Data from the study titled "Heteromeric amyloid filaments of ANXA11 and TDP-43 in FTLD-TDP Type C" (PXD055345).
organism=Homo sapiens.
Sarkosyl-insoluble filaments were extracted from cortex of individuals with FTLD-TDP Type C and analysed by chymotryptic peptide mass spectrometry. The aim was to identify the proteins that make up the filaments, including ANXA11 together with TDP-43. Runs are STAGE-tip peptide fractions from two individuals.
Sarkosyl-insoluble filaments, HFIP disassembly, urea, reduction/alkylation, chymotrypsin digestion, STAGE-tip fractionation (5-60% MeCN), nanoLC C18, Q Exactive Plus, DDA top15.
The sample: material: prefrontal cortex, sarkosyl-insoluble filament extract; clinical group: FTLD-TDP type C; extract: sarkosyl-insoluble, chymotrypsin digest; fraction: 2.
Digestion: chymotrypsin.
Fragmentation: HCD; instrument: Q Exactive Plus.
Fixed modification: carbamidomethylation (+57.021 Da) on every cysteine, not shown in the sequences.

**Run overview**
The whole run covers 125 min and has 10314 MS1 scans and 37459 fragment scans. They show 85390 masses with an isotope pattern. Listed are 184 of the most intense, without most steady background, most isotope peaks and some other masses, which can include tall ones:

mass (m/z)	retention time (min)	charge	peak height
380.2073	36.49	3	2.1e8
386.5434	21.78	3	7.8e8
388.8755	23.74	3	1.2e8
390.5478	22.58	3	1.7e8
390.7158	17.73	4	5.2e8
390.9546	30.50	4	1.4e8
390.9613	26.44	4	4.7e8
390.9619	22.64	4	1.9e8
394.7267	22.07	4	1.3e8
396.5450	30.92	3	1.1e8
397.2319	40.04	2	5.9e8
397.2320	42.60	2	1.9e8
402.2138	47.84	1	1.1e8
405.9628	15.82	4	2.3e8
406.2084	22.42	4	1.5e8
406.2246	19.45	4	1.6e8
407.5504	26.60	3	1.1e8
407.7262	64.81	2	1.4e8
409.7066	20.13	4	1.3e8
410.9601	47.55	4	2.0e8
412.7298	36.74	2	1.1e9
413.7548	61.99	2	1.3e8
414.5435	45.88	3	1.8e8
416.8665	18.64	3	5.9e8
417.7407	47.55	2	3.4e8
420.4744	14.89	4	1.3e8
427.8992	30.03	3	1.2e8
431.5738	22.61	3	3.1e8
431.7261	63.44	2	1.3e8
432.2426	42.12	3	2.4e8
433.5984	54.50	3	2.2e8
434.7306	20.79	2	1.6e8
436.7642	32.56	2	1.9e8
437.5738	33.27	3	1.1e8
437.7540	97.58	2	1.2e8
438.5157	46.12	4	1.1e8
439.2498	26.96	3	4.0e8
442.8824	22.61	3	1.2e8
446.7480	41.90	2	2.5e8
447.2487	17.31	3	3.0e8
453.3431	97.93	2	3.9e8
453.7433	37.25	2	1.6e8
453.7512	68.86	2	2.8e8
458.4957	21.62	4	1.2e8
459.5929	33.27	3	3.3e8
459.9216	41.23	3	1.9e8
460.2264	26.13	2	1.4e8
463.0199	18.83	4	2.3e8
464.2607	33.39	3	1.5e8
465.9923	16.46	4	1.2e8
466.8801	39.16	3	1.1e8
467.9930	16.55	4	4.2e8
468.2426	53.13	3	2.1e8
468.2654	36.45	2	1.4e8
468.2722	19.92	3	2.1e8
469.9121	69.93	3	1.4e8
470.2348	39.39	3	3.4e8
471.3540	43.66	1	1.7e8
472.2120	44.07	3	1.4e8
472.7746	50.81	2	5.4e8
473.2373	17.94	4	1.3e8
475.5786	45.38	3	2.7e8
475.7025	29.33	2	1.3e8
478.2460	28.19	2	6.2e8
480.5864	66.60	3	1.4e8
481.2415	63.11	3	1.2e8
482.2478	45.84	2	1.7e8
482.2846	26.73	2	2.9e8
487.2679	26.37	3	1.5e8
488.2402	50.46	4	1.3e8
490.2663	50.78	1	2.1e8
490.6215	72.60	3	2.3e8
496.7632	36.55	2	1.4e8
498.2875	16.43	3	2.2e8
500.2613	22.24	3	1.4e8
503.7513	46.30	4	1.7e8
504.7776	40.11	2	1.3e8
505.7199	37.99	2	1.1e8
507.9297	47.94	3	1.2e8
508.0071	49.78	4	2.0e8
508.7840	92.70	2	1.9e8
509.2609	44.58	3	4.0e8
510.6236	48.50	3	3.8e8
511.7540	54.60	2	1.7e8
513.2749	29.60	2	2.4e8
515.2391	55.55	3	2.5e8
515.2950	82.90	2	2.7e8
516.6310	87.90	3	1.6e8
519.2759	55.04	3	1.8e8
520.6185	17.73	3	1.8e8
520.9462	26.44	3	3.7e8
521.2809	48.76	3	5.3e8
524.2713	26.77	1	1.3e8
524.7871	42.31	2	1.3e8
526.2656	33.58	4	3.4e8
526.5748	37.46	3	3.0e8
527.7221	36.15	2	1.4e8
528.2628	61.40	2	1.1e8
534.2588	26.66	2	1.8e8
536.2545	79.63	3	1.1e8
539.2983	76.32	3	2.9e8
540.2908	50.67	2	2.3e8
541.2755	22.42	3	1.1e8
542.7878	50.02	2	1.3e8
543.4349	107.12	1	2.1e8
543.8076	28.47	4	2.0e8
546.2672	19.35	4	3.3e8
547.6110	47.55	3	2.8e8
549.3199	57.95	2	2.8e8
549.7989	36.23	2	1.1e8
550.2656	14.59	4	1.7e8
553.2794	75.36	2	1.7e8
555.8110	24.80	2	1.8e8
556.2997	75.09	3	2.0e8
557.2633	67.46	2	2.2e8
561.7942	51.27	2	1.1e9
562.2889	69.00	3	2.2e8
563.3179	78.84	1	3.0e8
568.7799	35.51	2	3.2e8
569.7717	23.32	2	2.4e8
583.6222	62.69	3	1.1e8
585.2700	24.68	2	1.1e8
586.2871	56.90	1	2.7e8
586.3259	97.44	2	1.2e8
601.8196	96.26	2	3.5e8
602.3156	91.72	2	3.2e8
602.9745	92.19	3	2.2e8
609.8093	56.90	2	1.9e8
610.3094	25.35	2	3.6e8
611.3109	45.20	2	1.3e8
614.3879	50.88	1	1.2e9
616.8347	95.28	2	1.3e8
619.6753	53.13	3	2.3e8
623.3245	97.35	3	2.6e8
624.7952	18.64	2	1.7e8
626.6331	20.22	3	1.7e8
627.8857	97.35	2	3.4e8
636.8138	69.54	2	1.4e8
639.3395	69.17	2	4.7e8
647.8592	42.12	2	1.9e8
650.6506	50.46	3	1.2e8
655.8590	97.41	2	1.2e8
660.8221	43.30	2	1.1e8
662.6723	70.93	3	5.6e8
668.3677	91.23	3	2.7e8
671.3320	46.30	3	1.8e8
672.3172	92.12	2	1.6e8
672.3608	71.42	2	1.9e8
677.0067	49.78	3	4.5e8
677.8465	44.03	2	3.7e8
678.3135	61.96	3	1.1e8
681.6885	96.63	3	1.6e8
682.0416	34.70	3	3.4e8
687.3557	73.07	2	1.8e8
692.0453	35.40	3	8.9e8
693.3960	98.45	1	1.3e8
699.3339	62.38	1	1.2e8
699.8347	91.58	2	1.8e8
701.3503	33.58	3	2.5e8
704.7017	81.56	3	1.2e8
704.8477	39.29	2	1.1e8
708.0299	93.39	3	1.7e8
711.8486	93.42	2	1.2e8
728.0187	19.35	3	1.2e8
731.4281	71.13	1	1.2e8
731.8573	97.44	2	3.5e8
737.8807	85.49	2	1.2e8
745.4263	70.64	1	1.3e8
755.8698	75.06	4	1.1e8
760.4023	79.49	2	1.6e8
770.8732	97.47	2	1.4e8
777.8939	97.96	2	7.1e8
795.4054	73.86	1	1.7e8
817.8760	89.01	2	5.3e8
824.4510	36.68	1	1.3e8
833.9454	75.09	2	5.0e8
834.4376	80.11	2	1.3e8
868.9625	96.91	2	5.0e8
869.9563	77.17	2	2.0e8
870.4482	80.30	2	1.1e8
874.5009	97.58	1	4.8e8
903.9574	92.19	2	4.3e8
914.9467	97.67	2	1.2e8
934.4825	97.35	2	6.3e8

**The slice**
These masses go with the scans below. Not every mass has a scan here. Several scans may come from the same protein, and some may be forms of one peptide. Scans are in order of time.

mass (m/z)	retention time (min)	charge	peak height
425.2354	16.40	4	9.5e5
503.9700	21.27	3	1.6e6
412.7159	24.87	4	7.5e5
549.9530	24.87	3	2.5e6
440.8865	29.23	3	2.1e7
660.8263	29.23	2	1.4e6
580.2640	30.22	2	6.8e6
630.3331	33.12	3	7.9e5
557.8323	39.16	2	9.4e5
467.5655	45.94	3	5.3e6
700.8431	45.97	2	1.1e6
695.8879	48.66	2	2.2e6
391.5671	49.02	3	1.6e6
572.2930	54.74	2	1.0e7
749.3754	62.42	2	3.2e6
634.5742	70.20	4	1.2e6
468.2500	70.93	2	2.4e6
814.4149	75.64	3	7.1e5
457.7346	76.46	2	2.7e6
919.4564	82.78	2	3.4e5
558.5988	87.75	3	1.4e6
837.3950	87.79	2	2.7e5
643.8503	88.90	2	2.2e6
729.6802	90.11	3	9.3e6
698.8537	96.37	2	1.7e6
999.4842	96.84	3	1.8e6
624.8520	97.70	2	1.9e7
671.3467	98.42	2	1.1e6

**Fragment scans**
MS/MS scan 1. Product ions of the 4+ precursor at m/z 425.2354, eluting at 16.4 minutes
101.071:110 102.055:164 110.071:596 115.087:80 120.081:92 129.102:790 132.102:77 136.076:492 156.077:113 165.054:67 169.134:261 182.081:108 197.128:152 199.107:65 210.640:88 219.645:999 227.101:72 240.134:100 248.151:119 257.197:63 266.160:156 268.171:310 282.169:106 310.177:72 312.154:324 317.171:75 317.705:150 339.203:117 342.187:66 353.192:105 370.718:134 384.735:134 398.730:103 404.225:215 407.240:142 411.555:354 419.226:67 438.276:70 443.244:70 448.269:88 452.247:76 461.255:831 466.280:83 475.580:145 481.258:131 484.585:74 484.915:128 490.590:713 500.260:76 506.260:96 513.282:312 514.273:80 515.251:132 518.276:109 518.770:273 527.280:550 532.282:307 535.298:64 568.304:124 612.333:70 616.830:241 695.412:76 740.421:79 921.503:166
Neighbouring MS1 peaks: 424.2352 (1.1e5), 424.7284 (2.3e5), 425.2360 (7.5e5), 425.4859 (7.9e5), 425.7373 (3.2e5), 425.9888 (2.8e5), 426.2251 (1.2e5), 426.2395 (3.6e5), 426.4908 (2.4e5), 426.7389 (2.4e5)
Candidates, best first: {"HKSIPVDPEEKKKY": "high, 99%"}
From: Chromodomain-helicase-DNA-binding protein 2 (CHD2, O14647)
Fragment annotation:
461.255  y7++
110.071  imm(H)
136.076  imm(Y)
411.555  y10+++
312.154  internal-PVD
518.770  y8++
616.830  y10++
921.503  y7
102.055  imm(E)
266.160  b2
568.304  y9++
248.151  b2-H2O
339.203  y5-H2O++
182.081  y1
282.169  b5++
353.192  b3
448.269  b4-H2O
466.280  b4
452.247  y7-H2O++
695.412  y5
310.177  y2
612.333  internal-PEEKK
438.276  y3

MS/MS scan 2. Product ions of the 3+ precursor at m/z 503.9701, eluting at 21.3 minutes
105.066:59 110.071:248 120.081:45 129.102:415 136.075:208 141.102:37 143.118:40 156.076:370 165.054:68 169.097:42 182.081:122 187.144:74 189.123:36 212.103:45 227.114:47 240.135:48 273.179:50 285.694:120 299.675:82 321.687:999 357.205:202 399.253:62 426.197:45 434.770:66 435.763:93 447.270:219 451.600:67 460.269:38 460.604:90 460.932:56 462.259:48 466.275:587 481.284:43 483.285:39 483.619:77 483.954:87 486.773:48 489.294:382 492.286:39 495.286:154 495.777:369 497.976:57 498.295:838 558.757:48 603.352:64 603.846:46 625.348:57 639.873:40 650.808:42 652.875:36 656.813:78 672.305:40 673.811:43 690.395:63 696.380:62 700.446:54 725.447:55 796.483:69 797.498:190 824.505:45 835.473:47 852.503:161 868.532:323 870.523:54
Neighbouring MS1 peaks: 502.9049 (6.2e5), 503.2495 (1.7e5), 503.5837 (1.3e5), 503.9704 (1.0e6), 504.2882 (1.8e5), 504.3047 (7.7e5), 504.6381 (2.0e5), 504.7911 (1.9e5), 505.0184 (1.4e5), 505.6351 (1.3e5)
Candidates, best first: {"TIRRDAPAGRKVGL": "fairly high, 90%"}
From: Large ribosomal subunit protein uL2 (RPL8, P62917)
Fragment annotation:
321.687  b5++
498.295  precursor-NH3+++
868.532  y9
357.205  b6++
797.498  y8
187.144  a2
434.770  y9++
399.253  y8++
696.380  b6-NH3
700.446  y7
240.135  internal-APA
639.873  y12-NH3++
492.286  y10++
652.875  b12-NH3++
189.123  y2

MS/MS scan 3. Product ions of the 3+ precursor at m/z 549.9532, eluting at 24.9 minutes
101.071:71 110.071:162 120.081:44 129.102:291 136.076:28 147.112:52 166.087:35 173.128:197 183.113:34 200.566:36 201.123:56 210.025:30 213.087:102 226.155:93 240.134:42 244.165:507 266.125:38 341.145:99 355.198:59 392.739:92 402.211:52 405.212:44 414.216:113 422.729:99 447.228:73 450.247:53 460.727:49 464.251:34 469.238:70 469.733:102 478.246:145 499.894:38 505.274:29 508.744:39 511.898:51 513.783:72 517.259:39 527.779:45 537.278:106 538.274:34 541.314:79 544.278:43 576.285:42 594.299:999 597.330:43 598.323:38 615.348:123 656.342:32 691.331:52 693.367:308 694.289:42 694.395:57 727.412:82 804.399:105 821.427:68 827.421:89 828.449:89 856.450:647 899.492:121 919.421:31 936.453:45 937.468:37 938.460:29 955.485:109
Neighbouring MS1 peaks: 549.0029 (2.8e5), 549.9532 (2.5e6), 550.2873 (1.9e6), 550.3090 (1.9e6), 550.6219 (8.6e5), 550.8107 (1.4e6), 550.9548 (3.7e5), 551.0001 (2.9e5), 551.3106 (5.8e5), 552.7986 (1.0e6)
Candidates, best first: {"KKQETPDQVGSQRF": "high, 99%"}
From: Protein kinase C epsilon type (PRKCE, Q02156)
Fragment annotation:
594.299  y5
693.367  y6
129.102  b2++
478.246  b8++
615.348  b5
414.216  b7++
955.485  b8
537.278  y4
804.399  y7-NH3
213.087  internal-PD
469.733  b8-NH3++
341.145  internal-PDQ
827.421  b7
101.071  imm(Q)
469.238  b8-H2O++
821.427  y7
694.395  b6-H2O
450.247  y3
402.211  y7-H2O++
527.779  b9++
936.453  y8
120.081  imm(F)
405.212  b7-H2O++
597.330  b5-H2O
544.278  precursor-NH3+++
576.285  y5-H2O
508.744  y9-NH3++
517.259  y9++
598.323  b5-NH3
937.468  b8-H2O
166.087  y1
919.421  y8-NH3
938.460  b8-NH3

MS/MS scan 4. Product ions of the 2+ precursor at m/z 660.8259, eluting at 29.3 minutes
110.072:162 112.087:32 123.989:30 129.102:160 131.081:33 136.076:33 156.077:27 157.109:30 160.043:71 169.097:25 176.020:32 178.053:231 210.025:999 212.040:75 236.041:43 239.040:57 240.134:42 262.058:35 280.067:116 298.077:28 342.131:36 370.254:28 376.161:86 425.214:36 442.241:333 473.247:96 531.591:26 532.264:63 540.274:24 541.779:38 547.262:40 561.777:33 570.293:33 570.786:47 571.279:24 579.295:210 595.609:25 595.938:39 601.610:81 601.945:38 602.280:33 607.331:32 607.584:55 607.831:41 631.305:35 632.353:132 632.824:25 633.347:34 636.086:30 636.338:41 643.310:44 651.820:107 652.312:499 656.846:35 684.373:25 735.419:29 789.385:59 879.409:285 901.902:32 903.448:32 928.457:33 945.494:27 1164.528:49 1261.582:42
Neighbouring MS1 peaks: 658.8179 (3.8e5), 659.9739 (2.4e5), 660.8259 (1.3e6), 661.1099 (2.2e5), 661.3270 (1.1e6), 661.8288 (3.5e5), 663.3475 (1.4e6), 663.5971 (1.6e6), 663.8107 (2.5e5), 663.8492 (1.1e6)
Candidates, best first: {"RAVDFAERHGY": "high, 99%"}
From: Large ribosomal subunit protein uL2 (RPL8, P62917)
Fragment annotation:
652.312  precursor-NH3++
442.241  b4
879.409  y7
110.072  imm(H)
651.820  precursor-H2O++
473.247  b8++
376.161  y3
532.264  y4
789.385  b7
1164.528  y10
643.310  b6-NH3
547.262  y9++
541.779  b9++
425.214  b4-NH3
570.293  b10++
561.777  b10-NH3++
136.076  imm(Y)
928.457  b8-NH3
112.087  imm(R-NH3)
945.494  b8

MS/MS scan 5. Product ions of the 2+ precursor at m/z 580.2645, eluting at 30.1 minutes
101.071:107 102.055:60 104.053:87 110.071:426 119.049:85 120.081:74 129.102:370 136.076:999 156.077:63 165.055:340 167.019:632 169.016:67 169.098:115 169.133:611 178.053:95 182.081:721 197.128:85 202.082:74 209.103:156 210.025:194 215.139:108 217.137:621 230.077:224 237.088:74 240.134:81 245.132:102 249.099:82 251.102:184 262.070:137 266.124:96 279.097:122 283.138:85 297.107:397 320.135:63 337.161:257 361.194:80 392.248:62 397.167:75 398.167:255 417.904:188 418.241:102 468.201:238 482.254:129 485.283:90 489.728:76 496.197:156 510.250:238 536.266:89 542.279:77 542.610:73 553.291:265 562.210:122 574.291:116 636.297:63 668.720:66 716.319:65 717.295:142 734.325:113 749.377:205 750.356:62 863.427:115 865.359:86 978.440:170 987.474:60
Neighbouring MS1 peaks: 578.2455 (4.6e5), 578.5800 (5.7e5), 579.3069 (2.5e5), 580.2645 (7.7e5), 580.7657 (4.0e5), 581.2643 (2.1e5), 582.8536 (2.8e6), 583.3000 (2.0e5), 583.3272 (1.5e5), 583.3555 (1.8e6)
Candidates, best first: {"LMQHAPANDY": "high, 98%"}
From: Lon protease homolog, mitochondrial (LONP1, P36776)
Fragment annotation:
136.076  imm(Y)
182.081  y1
217.137  a2
110.071  imm(H)
297.107  y2
337.161  internal-QHA
398.167  internal-PAND
468.201  internal-MQHA
510.250  b4
749.377  b7
978.440  b9
482.254  a4
562.210  y5-NH3
279.097  y2-H2O
863.427  b8
101.071  imm(Q)
245.132  b2
104.053  imm(M)
283.138  internal-PAN
240.134  internal-APA
489.728  b9++
397.167  internal-MQH

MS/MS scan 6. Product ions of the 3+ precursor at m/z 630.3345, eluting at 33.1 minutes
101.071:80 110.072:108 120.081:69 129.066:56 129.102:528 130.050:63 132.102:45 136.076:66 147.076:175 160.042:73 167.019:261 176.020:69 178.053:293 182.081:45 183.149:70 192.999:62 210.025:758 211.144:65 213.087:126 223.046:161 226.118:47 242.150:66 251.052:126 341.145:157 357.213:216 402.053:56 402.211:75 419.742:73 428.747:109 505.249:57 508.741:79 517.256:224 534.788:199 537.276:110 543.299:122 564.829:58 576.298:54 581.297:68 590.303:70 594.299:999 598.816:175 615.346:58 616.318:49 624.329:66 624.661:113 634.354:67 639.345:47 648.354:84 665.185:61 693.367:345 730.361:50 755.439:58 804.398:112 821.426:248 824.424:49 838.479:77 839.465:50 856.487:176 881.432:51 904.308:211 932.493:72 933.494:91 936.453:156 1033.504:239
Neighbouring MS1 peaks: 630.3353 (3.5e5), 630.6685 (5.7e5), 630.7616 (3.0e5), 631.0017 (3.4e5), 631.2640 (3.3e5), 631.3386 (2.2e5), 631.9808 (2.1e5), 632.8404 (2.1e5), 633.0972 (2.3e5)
Compared with scan 3, the neutral mass is about 241.14 Da heavier. The peaks in common include that scan's y4, y5, y6, y7, y8 and y9++. Shifted by that mass, divided by the ion's charge: that scan's b5 to 856.487 (b8 here), b7++ to 534.788 (b10++ here), b8++ to 598.816 (b11++ here), b9++ to 648.354 (b12++ here).
Candidates, best first: {"AGLKKQETPDQVGSQRF": "high, 99%"}
From: Protein kinase C epsilon type (PRKCE, Q02156)
Fragment annotation:
594.299  y5
693.367  y6
821.426  y7
1033.504  y9
517.256  y9++
534.788  b10++
856.487  b8
598.816  b11++
341.145  internal-PDQ
936.453  y8
213.087  internal-PD
624.661  precursor-NH3+++
804.398  y7-NH3
537.276  y4
428.747  b8++
648.354  b12++
101.071  a2
508.741  y9-NH3++
838.479  b8-H2O
402.211  y7-H2O++
419.742  b8-H2O++
590.303  b11-NH3++
120.081  imm(F)
242.150  b3
624.329  precursor-H2O+++
755.439  b7
129.066  b2
839.465  b8-NH3
824.424  y14++
639.345  b12-H2O++

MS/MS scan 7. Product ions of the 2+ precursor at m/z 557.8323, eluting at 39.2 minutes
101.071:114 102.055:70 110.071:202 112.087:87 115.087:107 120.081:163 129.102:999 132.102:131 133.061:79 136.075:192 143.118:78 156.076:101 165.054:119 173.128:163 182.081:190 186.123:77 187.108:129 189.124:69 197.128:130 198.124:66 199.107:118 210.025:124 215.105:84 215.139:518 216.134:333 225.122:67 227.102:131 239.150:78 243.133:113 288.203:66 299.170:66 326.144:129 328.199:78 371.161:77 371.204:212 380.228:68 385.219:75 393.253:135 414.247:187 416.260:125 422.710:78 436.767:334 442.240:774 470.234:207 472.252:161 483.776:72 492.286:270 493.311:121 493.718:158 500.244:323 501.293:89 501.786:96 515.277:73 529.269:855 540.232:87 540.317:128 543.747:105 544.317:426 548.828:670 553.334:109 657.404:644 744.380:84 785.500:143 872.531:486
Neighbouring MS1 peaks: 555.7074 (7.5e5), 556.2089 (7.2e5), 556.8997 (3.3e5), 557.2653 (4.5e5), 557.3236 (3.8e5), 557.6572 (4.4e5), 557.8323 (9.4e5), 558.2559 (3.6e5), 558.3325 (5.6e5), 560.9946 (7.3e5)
Candidates, best first: {"ELSKLQQRL": "high, 99%"}
From: Lon protease homolog, mitochondrial (LONP1, P36776)
Fragment annotation:
548.828  precursor-H2O++
657.404  y5
215.139  a2
872.531  y7
544.317  y4
436.767  y7++
492.286  b8++
785.500  y6
393.253  y6++
132.102  y1
416.260  y3
493.311  y8++
101.071  imm(Q)
243.133  b2
553.334  b5-H2O
112.087  imm(R-NH3)
483.776  b8-NH3++
102.055  a1
225.122  b2-H2O
288.203  y2

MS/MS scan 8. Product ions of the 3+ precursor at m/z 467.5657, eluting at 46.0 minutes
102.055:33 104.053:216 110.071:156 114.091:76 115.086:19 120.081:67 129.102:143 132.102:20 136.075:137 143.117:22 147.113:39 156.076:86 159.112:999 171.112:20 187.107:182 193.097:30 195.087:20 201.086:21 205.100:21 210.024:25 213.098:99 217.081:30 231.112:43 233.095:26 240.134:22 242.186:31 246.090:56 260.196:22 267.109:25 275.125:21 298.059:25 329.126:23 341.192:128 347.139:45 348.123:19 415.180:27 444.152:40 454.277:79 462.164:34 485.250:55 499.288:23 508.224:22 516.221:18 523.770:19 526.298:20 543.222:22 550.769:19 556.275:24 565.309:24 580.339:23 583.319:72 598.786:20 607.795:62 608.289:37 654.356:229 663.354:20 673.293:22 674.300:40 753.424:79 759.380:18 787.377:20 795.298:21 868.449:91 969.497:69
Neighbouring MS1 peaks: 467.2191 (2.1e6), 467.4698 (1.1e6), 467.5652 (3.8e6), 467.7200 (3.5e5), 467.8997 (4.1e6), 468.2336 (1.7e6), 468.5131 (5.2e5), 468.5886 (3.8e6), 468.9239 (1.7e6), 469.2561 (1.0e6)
Candidates, best first: {"SVGGMTDVAEIKGH": "high, 99%"}
From: Lon protease homolog, mitochondrial (LONP1, P36776)
Fragment annotation:
159.112  a2
654.356  y6
104.053  imm(M)
187.107  b2
110.071  imm(H)
341.192  y3
213.098  y2
868.449  y8
156.076  y1
753.424  y7
454.277  y4
583.319  y5
969.497  y9
607.795  y12++
246.090  internal-GGM
485.250  y9++
347.139  internal-GGMT
102.055  imm(E)
242.186  internal-IK
217.081  internal-TD
415.180  internal-DVAE
233.095  internal-MT
565.309  y5-H2O
143.117  internal-VA-CO
205.100  internal-MT-CO
201.086  internal-AE
598.786  y12-H2O++
171.112  internal-VA
195.087  y2-H2O
348.123  internal-MTD
550.769  y10++

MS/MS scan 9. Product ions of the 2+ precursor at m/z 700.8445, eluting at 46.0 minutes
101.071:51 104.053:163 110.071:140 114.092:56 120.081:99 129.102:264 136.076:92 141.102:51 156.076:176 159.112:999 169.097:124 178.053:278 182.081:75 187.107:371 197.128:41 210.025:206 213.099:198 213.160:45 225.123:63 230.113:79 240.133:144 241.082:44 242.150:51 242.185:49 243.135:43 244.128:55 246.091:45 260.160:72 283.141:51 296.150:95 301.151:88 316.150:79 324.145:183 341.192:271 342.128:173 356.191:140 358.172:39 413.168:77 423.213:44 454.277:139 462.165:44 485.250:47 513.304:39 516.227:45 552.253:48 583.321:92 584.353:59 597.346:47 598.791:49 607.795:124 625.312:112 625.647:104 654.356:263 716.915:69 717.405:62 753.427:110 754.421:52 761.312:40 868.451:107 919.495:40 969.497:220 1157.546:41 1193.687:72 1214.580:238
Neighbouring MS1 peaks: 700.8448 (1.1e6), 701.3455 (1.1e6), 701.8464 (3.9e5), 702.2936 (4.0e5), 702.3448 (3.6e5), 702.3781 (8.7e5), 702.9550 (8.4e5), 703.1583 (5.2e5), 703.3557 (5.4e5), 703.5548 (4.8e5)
Same neutral mass as scan 8, in a different charge state and at about the same time. Recurring here: scan 8's y4, y5, y6, y7, y8, y9, y9++ and y12++.
Candidates, best first: {"SVGGMTDVAEIKGH": "high, 99%"}
From: Lon protease homolog, mitochondrial (LONP1, P36776)
Fragment annotation:
159.112  a2
187.107  b2
341.192  y3
654.356  y6
1214.580  y12
969.497  y9
213.099  y2
156.076  y1
104.053  imm(M)
110.071  imm(H)
454.277  y4
169.097  b2-H2O
607.795  y12++
753.427  y7
868.451  y8
583.321  y5
301.151  b4
316.150  internal-TDV
225.123  internal-EI-H2O
244.128  b3
283.141  b4-H2O
598.791  y12-H2O++
242.185  internal-IK
485.250  y9++
246.091  internal-GGM
243.135  internal-EI
1157.546  y11

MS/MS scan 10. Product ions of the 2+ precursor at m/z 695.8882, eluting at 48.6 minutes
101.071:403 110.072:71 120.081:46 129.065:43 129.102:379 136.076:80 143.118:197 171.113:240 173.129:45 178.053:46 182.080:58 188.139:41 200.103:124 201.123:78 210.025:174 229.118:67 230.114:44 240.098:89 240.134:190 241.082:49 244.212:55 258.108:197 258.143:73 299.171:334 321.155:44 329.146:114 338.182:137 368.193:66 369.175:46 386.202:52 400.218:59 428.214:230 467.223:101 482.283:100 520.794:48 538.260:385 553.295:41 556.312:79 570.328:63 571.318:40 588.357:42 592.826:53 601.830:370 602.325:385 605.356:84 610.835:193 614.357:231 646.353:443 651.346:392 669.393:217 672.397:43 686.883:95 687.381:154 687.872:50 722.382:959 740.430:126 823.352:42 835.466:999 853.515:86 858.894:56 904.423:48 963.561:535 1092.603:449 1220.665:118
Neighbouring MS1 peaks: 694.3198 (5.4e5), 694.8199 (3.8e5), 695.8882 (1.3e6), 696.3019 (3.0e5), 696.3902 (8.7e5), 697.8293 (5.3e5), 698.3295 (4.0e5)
Candidates, best first: {"VAQEKLAIAERY": "high, 99%"}
From: Lon protease homolog, mitochondrial (LONP1, P36776)
Fragment annotation:
835.466  y7
722.382  y6
963.561  y8
1092.603  y9
646.353  y11++
101.071  imm(Q)
651.346  y5
602.325  y10-NH3++
538.260  y4
601.830  y10-H2O++
299.171  b3
171.113  b2
428.214  b4
669.393  b6
143.118  a2
258.108  internal-QE
610.835  y10++
240.134  internal-EK-H2O
687.381  precursor-NH3++
338.182  y2
740.430  b7
200.103  internal-AQ
1220.665  y10
329.146  internal-AQE
467.223  y3
482.283  y8++
686.883  precursor-H2O++
240.098  internal-QE-H2O
853.515  b8
605.356  b11++
136.076  imm(Y)
556.312  b5
258.143  internal-EK
368.193  internal-QEK-H2O
400.218  a4
182.080  y1
386.202  internal-QEK
321.155  y2-NH3
230.114  internal-QE-CO

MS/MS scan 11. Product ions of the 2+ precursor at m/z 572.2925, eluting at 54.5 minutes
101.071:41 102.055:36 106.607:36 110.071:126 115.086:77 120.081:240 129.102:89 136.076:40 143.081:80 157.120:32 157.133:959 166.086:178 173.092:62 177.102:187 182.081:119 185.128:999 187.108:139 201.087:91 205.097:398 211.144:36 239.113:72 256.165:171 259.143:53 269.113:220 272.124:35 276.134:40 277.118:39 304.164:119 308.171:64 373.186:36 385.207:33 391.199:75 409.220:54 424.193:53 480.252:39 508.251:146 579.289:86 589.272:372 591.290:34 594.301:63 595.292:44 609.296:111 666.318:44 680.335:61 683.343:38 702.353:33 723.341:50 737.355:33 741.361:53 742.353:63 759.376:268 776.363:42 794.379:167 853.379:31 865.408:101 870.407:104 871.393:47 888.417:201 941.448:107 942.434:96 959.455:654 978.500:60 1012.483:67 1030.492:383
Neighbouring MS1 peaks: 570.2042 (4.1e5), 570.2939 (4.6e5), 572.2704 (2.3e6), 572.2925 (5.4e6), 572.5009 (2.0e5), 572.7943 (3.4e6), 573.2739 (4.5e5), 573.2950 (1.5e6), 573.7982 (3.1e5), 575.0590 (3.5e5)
Candidates, best first: {"IAAEGIHTGQF": "high, 99%"}
From: Large ribosomal subunit protein uL2 (RPL8, P62917)
Fragment annotation:
185.128  b2
157.133  a2
959.455  y9
1030.492  y10
589.272  y5
759.376  y7
120.081  imm(F)
888.417  y8
166.086  y1
256.165  b3
110.071  imm(H)
941.448  y9-H2O
870.407  y8-H2O
942.434  y9-NH3
201.087  internal-AE
143.081  internal-AA
115.086  internal-AA-CO
239.113  internal-HT
1012.483  y10-H2O
308.171  internal-GIH
742.353  y7-NH3
173.092  internal-AE-CO
978.500  b10
409.220  internal-GIHT
424.193  internal-HTGQ
741.361  y7-H2O
871.393  y8-NH3
101.071  imm(Q)
276.134  y2-H2O
277.118  y2-NH3
102.055  imm(E)
272.124  internal-AAE
702.353  y6
385.207  b4

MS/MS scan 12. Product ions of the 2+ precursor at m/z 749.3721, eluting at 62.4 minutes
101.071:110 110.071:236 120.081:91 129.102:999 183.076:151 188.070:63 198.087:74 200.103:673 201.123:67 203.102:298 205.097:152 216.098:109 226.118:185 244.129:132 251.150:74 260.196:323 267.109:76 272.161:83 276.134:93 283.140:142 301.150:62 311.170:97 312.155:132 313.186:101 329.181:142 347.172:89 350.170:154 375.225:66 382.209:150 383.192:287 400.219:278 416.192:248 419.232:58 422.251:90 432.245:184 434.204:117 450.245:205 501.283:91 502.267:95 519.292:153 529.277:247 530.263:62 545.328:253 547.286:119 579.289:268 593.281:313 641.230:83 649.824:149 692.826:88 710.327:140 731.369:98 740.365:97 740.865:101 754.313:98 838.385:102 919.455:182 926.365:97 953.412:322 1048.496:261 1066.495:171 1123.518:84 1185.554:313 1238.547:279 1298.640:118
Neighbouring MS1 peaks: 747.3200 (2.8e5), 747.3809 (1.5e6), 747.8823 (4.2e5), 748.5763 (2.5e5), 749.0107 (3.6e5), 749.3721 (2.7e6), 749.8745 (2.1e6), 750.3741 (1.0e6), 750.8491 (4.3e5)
Candidates, best first: {"AQIHEMQDLGDKL": "high, 99%"}
From: Lon protease homolog, mitochondrial (LONP1, P36776)
Fragment annotation:
200.103  b2
260.196  y2
953.412  b8
593.281  y10++
1185.554  y10
1238.547  b11
579.289  b5
1048.496  y9
545.328  y5
110.071  imm(H)
450.245  b4
432.245  y4
919.455  y8
1066.495  b9
183.076  b2-NH3
649.824  y11++
710.327  b6
244.129  internal-DK
1298.640  y11
101.071  imm(Q)
838.385  b7
313.186  b3
740.865  precursor-NH3++
740.365  precursor-H2O++
422.251  a4
1123.518  b10
267.109  internal-HE
251.150  internal-IH
375.225  y3
301.150  internal-GDK

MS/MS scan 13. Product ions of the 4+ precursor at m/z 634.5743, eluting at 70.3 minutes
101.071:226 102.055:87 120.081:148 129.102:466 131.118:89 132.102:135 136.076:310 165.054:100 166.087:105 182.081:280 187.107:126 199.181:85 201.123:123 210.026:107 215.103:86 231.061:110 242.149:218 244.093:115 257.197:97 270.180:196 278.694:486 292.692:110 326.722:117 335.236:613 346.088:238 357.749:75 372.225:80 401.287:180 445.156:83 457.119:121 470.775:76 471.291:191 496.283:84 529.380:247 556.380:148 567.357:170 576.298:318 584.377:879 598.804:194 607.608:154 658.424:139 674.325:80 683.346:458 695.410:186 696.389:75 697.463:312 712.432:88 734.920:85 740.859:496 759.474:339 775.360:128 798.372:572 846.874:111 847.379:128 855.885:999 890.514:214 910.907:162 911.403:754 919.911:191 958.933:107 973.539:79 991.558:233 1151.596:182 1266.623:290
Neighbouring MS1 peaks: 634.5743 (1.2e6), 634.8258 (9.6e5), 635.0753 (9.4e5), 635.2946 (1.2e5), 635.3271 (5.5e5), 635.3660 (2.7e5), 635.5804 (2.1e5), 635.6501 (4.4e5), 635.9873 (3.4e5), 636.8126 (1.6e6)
Candidates, best first: {"KKDVILQDDDVDCTMTEKRIL": "high, 99%"}
From: Protein kinase C epsilon type (PRKCE, Q02156)
Fragment annotation:
855.885  y14++
584.377  b5
911.403  y15-NH3++
798.372  y13++
740.859  y12++
129.102  b2++
683.346  y11++
759.474  y6
576.298  y9++
697.463  b6
1266.623  y10
529.380  y4
346.088  internal-DDD
991.558  y8
101.071  imm(Q)
242.149  internal-LQ
890.514  y7
471.291  b4
919.911  y15++
1151.596  y9
401.287  y3
910.907  y15-H2O++
556.380  a5
658.424  y5
132.102  y1
847.379  y14-NH3++
187.107  internal-DV-CO
244.093  internal-QD
846.874  y14-H2O++
292.692  b5++
231.061  internal-DD
257.197  b2
102.055  imm(E)
215.103  internal-DV
496.283  y8++
445.156  internal-DDDV
372.225  b3
470.775  b8++

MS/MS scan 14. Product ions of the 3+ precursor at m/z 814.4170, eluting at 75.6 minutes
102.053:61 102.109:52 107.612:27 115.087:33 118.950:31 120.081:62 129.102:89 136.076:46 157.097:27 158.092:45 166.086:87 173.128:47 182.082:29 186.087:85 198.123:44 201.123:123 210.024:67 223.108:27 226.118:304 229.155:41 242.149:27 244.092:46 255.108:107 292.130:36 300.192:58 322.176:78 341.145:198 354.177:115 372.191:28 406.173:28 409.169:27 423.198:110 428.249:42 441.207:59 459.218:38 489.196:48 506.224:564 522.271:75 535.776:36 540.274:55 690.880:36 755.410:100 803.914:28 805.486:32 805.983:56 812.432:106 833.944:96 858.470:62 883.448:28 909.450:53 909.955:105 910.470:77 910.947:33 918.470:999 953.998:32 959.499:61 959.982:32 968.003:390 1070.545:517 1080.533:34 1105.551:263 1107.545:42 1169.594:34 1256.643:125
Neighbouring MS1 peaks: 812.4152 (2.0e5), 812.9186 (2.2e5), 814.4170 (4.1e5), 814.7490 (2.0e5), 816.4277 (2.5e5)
Candidates, best first: {"QLRQRQENTIIENPDVPQDF picked at isotope +1": "fairly high, 90%"}
From: Brefeldin A-inhibited guanine nucleotide-exchange protein 3 (ARFGEF3, Q5TH69)
Fragment annotation:
918.470  b15++
506.224  y4
968.003  b16++
226.118  internal-PQ
341.145  internal-ENP
812.432  b13++
909.955  b15-NH3++
755.410  b12++
166.086  y1
120.081  imm(F)
959.499  b16-NH3++
102.053  imm(E)
489.196  y4-NH3
244.092  internal-EN
198.123  internal-PQ-CO
803.914  b13-NH3++
242.149  b2
409.169  y3

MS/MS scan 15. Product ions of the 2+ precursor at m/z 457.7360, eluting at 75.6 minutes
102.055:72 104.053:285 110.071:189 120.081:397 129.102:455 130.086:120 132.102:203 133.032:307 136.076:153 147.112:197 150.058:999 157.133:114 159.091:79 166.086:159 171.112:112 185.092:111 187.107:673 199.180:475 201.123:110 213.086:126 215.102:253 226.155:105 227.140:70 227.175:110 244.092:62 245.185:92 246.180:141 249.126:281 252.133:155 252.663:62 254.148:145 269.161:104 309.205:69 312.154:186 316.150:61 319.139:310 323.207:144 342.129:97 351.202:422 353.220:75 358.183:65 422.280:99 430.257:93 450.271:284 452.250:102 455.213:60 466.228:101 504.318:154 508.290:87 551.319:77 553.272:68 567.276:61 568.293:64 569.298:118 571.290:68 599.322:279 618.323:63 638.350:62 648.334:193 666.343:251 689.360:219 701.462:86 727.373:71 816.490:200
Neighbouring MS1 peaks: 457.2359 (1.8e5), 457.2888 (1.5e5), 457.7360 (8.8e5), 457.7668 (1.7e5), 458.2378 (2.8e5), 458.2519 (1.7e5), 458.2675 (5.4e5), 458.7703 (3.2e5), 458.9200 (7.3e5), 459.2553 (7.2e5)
Candidates, best first: {"DVTPPGVVM": "high, 99%"}
From: Lon protease homolog, mitochondrial (LONP1, P36776)
Fragment annotation:
150.058  y1
187.107  a2
351.202  internal-PPGV
104.053  imm(M)
450.271  internal-PPGVV
249.126  y2
599.322  y6
215.102  b2
666.343  b7
648.334  b7-H2O
252.133  internal-PPG
254.148  internal-PGV
353.220  internal-PGVV
638.350  a7
316.150  b3
567.276  b6

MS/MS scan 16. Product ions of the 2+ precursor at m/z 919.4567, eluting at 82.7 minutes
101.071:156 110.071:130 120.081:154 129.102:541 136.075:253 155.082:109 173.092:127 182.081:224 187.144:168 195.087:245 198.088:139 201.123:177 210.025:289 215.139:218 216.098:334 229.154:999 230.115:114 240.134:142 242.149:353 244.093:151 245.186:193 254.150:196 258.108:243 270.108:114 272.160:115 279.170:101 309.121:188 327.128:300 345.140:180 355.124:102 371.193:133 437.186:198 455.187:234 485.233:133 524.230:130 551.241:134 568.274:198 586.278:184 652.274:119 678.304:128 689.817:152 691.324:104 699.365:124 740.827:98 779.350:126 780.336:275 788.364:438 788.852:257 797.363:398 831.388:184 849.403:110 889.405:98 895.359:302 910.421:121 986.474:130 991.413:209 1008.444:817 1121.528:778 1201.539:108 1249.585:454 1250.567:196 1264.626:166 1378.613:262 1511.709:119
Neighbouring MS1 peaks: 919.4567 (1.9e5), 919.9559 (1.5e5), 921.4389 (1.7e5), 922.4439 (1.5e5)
Candidates, best first: {"GHNQSQQDILQENTIL": "high, 99%"}
From: Serine/threonine-protein kinase tousled-like 1 (TLK1, Q9UKI8) (or a close relative)
Fragment annotation:
1008.444  b9
1121.528  b10
1249.585  b11
788.364  b14-H2O++
797.363  b14++
895.359  b8
327.128  internal-ENT-H2O
780.336  b7
1378.613  b12
788.852  b14-NH3++
195.087  b2
991.413  b9-NH3
437.186  b4
245.186  y2
345.140  internal-ENT
101.071  imm(Q)
689.817  b12++
485.233  internal-QQDI
371.193  internal-LQE
110.071  imm(H)
699.365  y6-H2O
652.274  b6

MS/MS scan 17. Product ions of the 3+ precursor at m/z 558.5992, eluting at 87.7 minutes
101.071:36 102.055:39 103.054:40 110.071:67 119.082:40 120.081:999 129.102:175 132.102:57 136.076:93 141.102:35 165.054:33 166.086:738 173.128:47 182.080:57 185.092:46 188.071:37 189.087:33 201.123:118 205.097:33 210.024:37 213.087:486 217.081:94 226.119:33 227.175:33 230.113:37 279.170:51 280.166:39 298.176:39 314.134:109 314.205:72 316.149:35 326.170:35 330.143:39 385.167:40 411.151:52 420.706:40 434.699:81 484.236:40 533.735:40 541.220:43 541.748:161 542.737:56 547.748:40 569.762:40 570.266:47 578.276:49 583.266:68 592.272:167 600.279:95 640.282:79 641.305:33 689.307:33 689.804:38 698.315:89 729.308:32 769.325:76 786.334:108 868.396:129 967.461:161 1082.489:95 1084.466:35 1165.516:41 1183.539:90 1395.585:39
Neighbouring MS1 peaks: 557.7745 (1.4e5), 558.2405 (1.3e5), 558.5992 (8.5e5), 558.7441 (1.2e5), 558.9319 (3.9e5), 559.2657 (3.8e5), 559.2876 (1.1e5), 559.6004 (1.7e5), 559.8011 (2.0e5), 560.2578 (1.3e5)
Candidates, best first: {"DKCHVEVVDTPDIF": "high, 99%"}
From: GTPase IMAP family member 1 (GIMAP1, Q8WWP7)
Fragment annotation:
120.081  imm(F)
166.086  y1
213.087  internal-PD
592.272  b10++
541.748  b9++
967.461  b8
868.396  b7
314.134  internal-DTP
1082.489  b9
217.081  internal-DT
1183.539  b10
698.315  b12++
434.699  b7++
640.282  b5
769.325  b6
583.266  b10-H2O++
110.071  imm(H)
279.170  y2
185.092  internal-PD-CO
541.220  b4
1165.516  b10-H2O
385.167  b6++
484.236  b8++
102.055  imm(E)
689.804  b12-NH3++
316.149  internal-VDT
326.170  internal-PDI
226.119  b2-H2O
189.087  internal-DT-CO
689.307  y6-H2O

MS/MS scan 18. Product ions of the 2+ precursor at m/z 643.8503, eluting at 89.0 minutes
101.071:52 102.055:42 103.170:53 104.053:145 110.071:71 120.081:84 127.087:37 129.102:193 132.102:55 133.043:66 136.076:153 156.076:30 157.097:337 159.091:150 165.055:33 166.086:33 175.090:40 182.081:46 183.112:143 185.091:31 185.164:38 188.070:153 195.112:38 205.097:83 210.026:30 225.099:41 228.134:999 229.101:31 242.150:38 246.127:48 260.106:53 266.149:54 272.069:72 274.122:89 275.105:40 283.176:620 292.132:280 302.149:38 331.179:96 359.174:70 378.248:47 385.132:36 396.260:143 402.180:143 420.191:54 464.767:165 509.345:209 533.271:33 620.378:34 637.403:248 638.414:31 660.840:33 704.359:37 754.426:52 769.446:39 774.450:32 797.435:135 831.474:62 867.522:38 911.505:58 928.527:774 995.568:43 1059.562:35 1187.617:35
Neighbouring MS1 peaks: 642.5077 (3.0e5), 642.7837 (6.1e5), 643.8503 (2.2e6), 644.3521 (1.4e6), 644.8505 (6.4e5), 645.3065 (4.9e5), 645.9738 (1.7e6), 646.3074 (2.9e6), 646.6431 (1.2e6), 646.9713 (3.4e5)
Candidates, best first: {"VGAMPGKIIQCL": "high, 99%"}
From: Lon protease homolog, mitochondrial (LONP1, P36776)
Fragment annotation:
228.134  b3
928.527  y8
283.176  internal-PGK
157.097  b2
292.132  y2
637.403  internal-PGKIIQ
509.345  internal-PGKII
129.102  a2
464.767  y8++
104.053  imm(M)
396.260  internal-PGKI
402.180  y3-H2O
331.179  a4
274.122  y2-H2O
359.174  b4
133.043  imm(C(cam))
831.474  y7
911.505  y8-NH3
132.102  y1
420.191  y3
260.106  internal-GAM
754.426  b8
101.071  imm(Q)
995.568  b10
242.150  internal-IQ
1059.562  y9
1187.617  y11
533.271  y4
774.450  y6
229.101  internal-MP

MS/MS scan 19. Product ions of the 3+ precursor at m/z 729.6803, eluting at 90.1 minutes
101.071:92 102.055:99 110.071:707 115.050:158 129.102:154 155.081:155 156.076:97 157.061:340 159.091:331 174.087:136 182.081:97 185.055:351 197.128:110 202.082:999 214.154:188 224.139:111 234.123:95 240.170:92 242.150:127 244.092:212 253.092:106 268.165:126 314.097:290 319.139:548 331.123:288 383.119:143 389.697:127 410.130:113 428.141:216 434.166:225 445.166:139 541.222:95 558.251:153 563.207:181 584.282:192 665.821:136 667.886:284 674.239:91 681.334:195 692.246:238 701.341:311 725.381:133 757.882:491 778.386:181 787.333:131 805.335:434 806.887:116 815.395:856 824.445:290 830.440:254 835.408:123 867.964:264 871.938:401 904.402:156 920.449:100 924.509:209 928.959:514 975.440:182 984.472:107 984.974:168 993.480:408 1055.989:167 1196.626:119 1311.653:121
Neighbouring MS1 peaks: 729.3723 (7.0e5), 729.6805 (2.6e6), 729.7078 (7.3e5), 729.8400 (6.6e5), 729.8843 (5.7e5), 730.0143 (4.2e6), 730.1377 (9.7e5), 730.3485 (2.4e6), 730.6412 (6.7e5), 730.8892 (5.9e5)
Candidates, best first: {"SNENLDLARAQAVLEEDHY": "high, 99%"}
From: Lon protease homolog, mitochondrial (LONP1, P36776)
Fragment annotation:
202.082  b2
815.395  y14++
110.071  imm(H)
319.139  y2
928.959  y16++
757.882  y13++
805.335  y6
993.480  y17++
871.938  y15++
185.055  b2-NH3
701.341  y12++
314.097  b3-NH3
331.123  b3
692.246  y5
434.166  y3
428.141  b4-NH3
244.092  internal-NE
975.440  y8
563.207  y4
984.974  y17-NH3++
904.402  y7
558.251  b5
445.166  b4
174.087  a2
665.821  y11++
806.887  y14-NH3++
984.472  y17-H2O++
253.092  internal-DH
920.449  y16-NH3++
102.055  imm(E)
182.081  y1
541.222  b5-NH3
101.071  imm(Q)
674.239  y5-H2O

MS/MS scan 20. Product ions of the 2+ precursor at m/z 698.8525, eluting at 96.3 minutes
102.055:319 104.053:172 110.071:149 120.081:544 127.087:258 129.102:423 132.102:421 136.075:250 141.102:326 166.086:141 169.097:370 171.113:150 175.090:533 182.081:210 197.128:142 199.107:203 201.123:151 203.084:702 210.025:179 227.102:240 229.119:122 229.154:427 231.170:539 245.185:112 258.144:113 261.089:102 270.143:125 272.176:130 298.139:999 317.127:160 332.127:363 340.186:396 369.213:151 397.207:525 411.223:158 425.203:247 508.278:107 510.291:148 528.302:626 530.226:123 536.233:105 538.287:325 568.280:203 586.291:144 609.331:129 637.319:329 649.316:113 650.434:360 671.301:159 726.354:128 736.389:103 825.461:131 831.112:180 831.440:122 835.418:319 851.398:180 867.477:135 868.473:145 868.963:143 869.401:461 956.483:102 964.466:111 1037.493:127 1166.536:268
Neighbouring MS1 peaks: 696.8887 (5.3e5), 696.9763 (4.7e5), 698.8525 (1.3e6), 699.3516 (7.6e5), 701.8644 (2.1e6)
Candidates, best first: {"AMEPTPELPAEVL": "high, 99%"}
From: Lon protease homolog, mitochondrial (LONP1, P36776)
Fragment annotation:
298.139  internal-PAE
203.084  b2
528.302  y5
231.170  y2
175.090  a2
397.207  internal-PAEV
869.401  b8
132.102  y1
340.186  internal-PEL
332.127  b3
637.319  internal-PELPAE
538.287  internal-PTPEL
102.055  imm(E)
1166.536  b11
425.203  internal-EPTP
851.398  b8-H2O
104.053  imm(M)
411.223  internal-ELPA
510.291  y5-H2O
868.473  y8 13C
867.477  y8
1037.493  b10
530.226  b5
508.278  internal-PELPA

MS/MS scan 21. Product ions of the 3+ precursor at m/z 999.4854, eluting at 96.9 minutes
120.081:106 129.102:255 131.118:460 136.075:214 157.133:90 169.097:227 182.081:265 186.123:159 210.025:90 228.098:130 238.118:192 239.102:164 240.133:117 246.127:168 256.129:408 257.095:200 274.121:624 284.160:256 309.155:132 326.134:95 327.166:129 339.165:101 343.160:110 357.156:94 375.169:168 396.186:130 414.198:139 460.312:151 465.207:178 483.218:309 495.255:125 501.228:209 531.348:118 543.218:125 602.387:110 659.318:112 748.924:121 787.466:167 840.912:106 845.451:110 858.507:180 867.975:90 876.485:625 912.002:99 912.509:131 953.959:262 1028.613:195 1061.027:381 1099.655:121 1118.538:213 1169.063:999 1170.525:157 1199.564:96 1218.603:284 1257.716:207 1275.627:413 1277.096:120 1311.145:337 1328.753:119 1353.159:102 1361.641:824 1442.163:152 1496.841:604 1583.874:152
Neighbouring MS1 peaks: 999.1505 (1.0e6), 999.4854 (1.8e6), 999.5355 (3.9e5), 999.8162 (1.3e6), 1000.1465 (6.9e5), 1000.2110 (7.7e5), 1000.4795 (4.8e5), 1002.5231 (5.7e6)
Candidates, best first: {"ICTANVTDTIPEPLRDRMEMINVSGY picked at isotope +1": "high, 99%"}
From: Lon protease homolog, mitochondrial (LONP1, P36776)
Fragment annotation:
1169.063  y20++
274.121  b2
1275.627  y22++
1061.027  y18++
1311.145  y23++
1218.603  y21++
182.081  y1
953.959  y16++
136.075  imm(Y)
1118.538  y19++
246.127  a2
375.169  b3
239.102  y2
543.218  b5-NH3
659.318  b6
840.912  y14++
1353.159  y24-NH3++
1199.564  y10
326.134  y3
357.156  b3-H2O

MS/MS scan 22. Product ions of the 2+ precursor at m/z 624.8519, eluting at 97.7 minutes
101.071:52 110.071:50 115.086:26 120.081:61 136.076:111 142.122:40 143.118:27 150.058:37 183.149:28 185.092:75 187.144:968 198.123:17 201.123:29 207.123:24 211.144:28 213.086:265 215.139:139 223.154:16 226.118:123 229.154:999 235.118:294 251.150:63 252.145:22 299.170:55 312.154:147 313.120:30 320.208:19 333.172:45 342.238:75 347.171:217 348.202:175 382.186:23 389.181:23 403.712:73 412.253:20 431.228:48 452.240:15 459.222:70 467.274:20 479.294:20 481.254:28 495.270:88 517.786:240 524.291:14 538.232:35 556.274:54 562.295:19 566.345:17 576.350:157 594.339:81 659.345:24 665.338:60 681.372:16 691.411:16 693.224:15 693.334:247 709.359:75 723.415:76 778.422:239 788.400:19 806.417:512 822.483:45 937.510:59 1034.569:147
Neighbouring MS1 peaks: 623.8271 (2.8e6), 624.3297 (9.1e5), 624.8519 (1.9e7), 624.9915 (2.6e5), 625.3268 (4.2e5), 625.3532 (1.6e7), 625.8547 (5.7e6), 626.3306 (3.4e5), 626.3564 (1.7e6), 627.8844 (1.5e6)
Candidates, best first: {"TIPDVFPHLPL": "high, 99%"}
From: Lon protease homolog, mitochondrial (LONP1, P36776)
Fragment annotation:
229.154  y2
187.144  a2
235.118  internal-PH
213.086  internal-PD
693.334  internal-PDVFPH
517.786  y9++
348.202  internal-PHL
576.350  y5
312.154  internal-PDV
1034.569  y9
215.139  b2
495.270  internal-FPHL
723.415  y6
185.092  internal-PD-CO
342.238  y3
459.222  internal-PDVF
251.150  internal-HL
120.081  imm(F)
937.510  y8
556.274  internal-PDVFP
110.071  imm(H)
822.483  y7
211.144  y2-H2O
481.254  internal-VFPH
207.123  internal-PH-CO
382.186  internal-FPH
479.294  y4
223.154  internal-HL-CO

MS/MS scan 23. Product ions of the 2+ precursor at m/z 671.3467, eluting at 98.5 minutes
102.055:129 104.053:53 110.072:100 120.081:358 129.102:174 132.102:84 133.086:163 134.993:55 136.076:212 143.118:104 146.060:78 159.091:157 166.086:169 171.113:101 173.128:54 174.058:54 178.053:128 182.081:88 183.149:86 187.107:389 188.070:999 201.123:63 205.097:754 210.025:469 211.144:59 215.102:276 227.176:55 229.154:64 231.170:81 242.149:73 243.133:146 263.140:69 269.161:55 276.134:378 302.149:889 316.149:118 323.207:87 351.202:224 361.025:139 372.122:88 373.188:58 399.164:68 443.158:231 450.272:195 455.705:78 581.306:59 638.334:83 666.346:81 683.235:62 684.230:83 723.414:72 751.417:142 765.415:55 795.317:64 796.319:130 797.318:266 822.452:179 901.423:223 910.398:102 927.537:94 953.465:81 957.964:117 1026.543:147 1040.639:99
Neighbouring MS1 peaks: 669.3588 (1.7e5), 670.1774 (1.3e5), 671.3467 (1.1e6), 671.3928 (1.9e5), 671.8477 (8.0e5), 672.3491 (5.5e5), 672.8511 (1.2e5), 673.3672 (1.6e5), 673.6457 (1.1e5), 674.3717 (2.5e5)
Compared with scan 15, the neutral mass is about 427.22 Da heavier. The peaks in common include scan 15's b2, b3 and b7. Shifted by that mass: scan 15's y6 to 1026.543 (y10 here).
Candidates, best first: {"DVTPPGVVMGLAW": "high, 99%"}
From: Lon protease homolog, mitochondrial (LONP1, P36776)
Fragment annotation:
205.097  y1
187.107  a2
276.134  y2
215.102  b2
351.202  internal-PPGV
450.272  internal-PPGVV
159.091  imm(W)
1026.543  y10
316.149  b3
666.346  b7
242.149  internal-GLA
373.188  internal-MGLA
765.415  b8
104.053  imm(M)

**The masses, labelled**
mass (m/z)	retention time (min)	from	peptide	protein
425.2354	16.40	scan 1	HKSIPVDPEEKKKY	CHD2
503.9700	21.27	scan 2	TIRRDAPAGRKVGL	RPL8
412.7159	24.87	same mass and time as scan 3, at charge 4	KKQETPDQVGSQRF	PRKCE
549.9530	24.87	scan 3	KKQETPDQVGSQRF	PRKCE
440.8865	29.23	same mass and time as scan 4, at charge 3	RAVDFAERHGY	RPL8
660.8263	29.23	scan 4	RAVDFAERHGY	RPL8
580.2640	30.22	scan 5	LMQHAPANDY	LONP1
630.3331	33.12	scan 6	AGLKKQETPDQVGSQRF	PRKCE
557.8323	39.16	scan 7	ELSKLQQRL	LONP1
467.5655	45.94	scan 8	SVGGMTDVAEIKGH	LONP1
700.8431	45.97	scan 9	SVGGMTDVAEIKGH	LONP1
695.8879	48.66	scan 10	VAQEKLAIAERY	LONP1
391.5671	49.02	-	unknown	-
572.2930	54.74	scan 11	IAAEGIHTGQF	RPL8
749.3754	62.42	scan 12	AQIHEMQDLGDKL	LONP1
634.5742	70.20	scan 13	KKDVILQDDDVDCTMTEKRIL	PRKCE
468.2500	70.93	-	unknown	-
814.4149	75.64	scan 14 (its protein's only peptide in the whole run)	QLRQRQENTIIENPDVPQDF picked at isotope +1	ARFGEF3 (rests on one peptide)
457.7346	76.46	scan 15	DVTPPGVVM	LONP1
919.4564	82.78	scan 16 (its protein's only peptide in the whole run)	GHNQSQQDILQENTIL	TLK1 (or a close relative) (rests on one peptide)
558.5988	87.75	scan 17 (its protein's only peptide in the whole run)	DKCHVEVVDTPDIF	GIMAP1 (rests on one peptide)
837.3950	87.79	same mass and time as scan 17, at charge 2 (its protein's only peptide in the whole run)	DKCHVEVVDTPDIF	GIMAP1 (rests on one peptide)
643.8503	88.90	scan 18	VGAMPGKIIQCL	LONP1
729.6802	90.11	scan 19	SNENLDLARAQAVLEEDHY	LONP1
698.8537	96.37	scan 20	AMEPTPELPAEVL	LONP1
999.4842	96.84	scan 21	ICTANVTDTIPEPLRDRMEMINVSGY picked at isotope +1	LONP1
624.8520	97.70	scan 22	TIPDVFPHLPL	LONP1
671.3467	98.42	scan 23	DVTPPGVVMGLAW	LONP1

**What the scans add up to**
- Scans 2, 4 and 11: 3 peptides of Large ribosomal subunit protein uL2 (RPL8, P62917). These scans cover residues 30-40, 77-87 and 224-237 of its 257 residues.
- Scans 3, 6 and 13: 3 peptides of Protein kinase C epsilon type (PRKCE, Q02156). These scans cover residues 221-237 and 440-460 of its 737 residues.
- Scans 5, 7, 8, 9, 10, 12, 15, 18, 19, 20, 21, 22 and 23: 12 peptides of Lon protease homolog, mitochondrial (LONP1, P36776). These scans cover residues 116-126, 192-204, 259-271, 371-379, 474-492, 548-561, 566-577, 636-673, 758-770 and 825-834 of its 959 residues.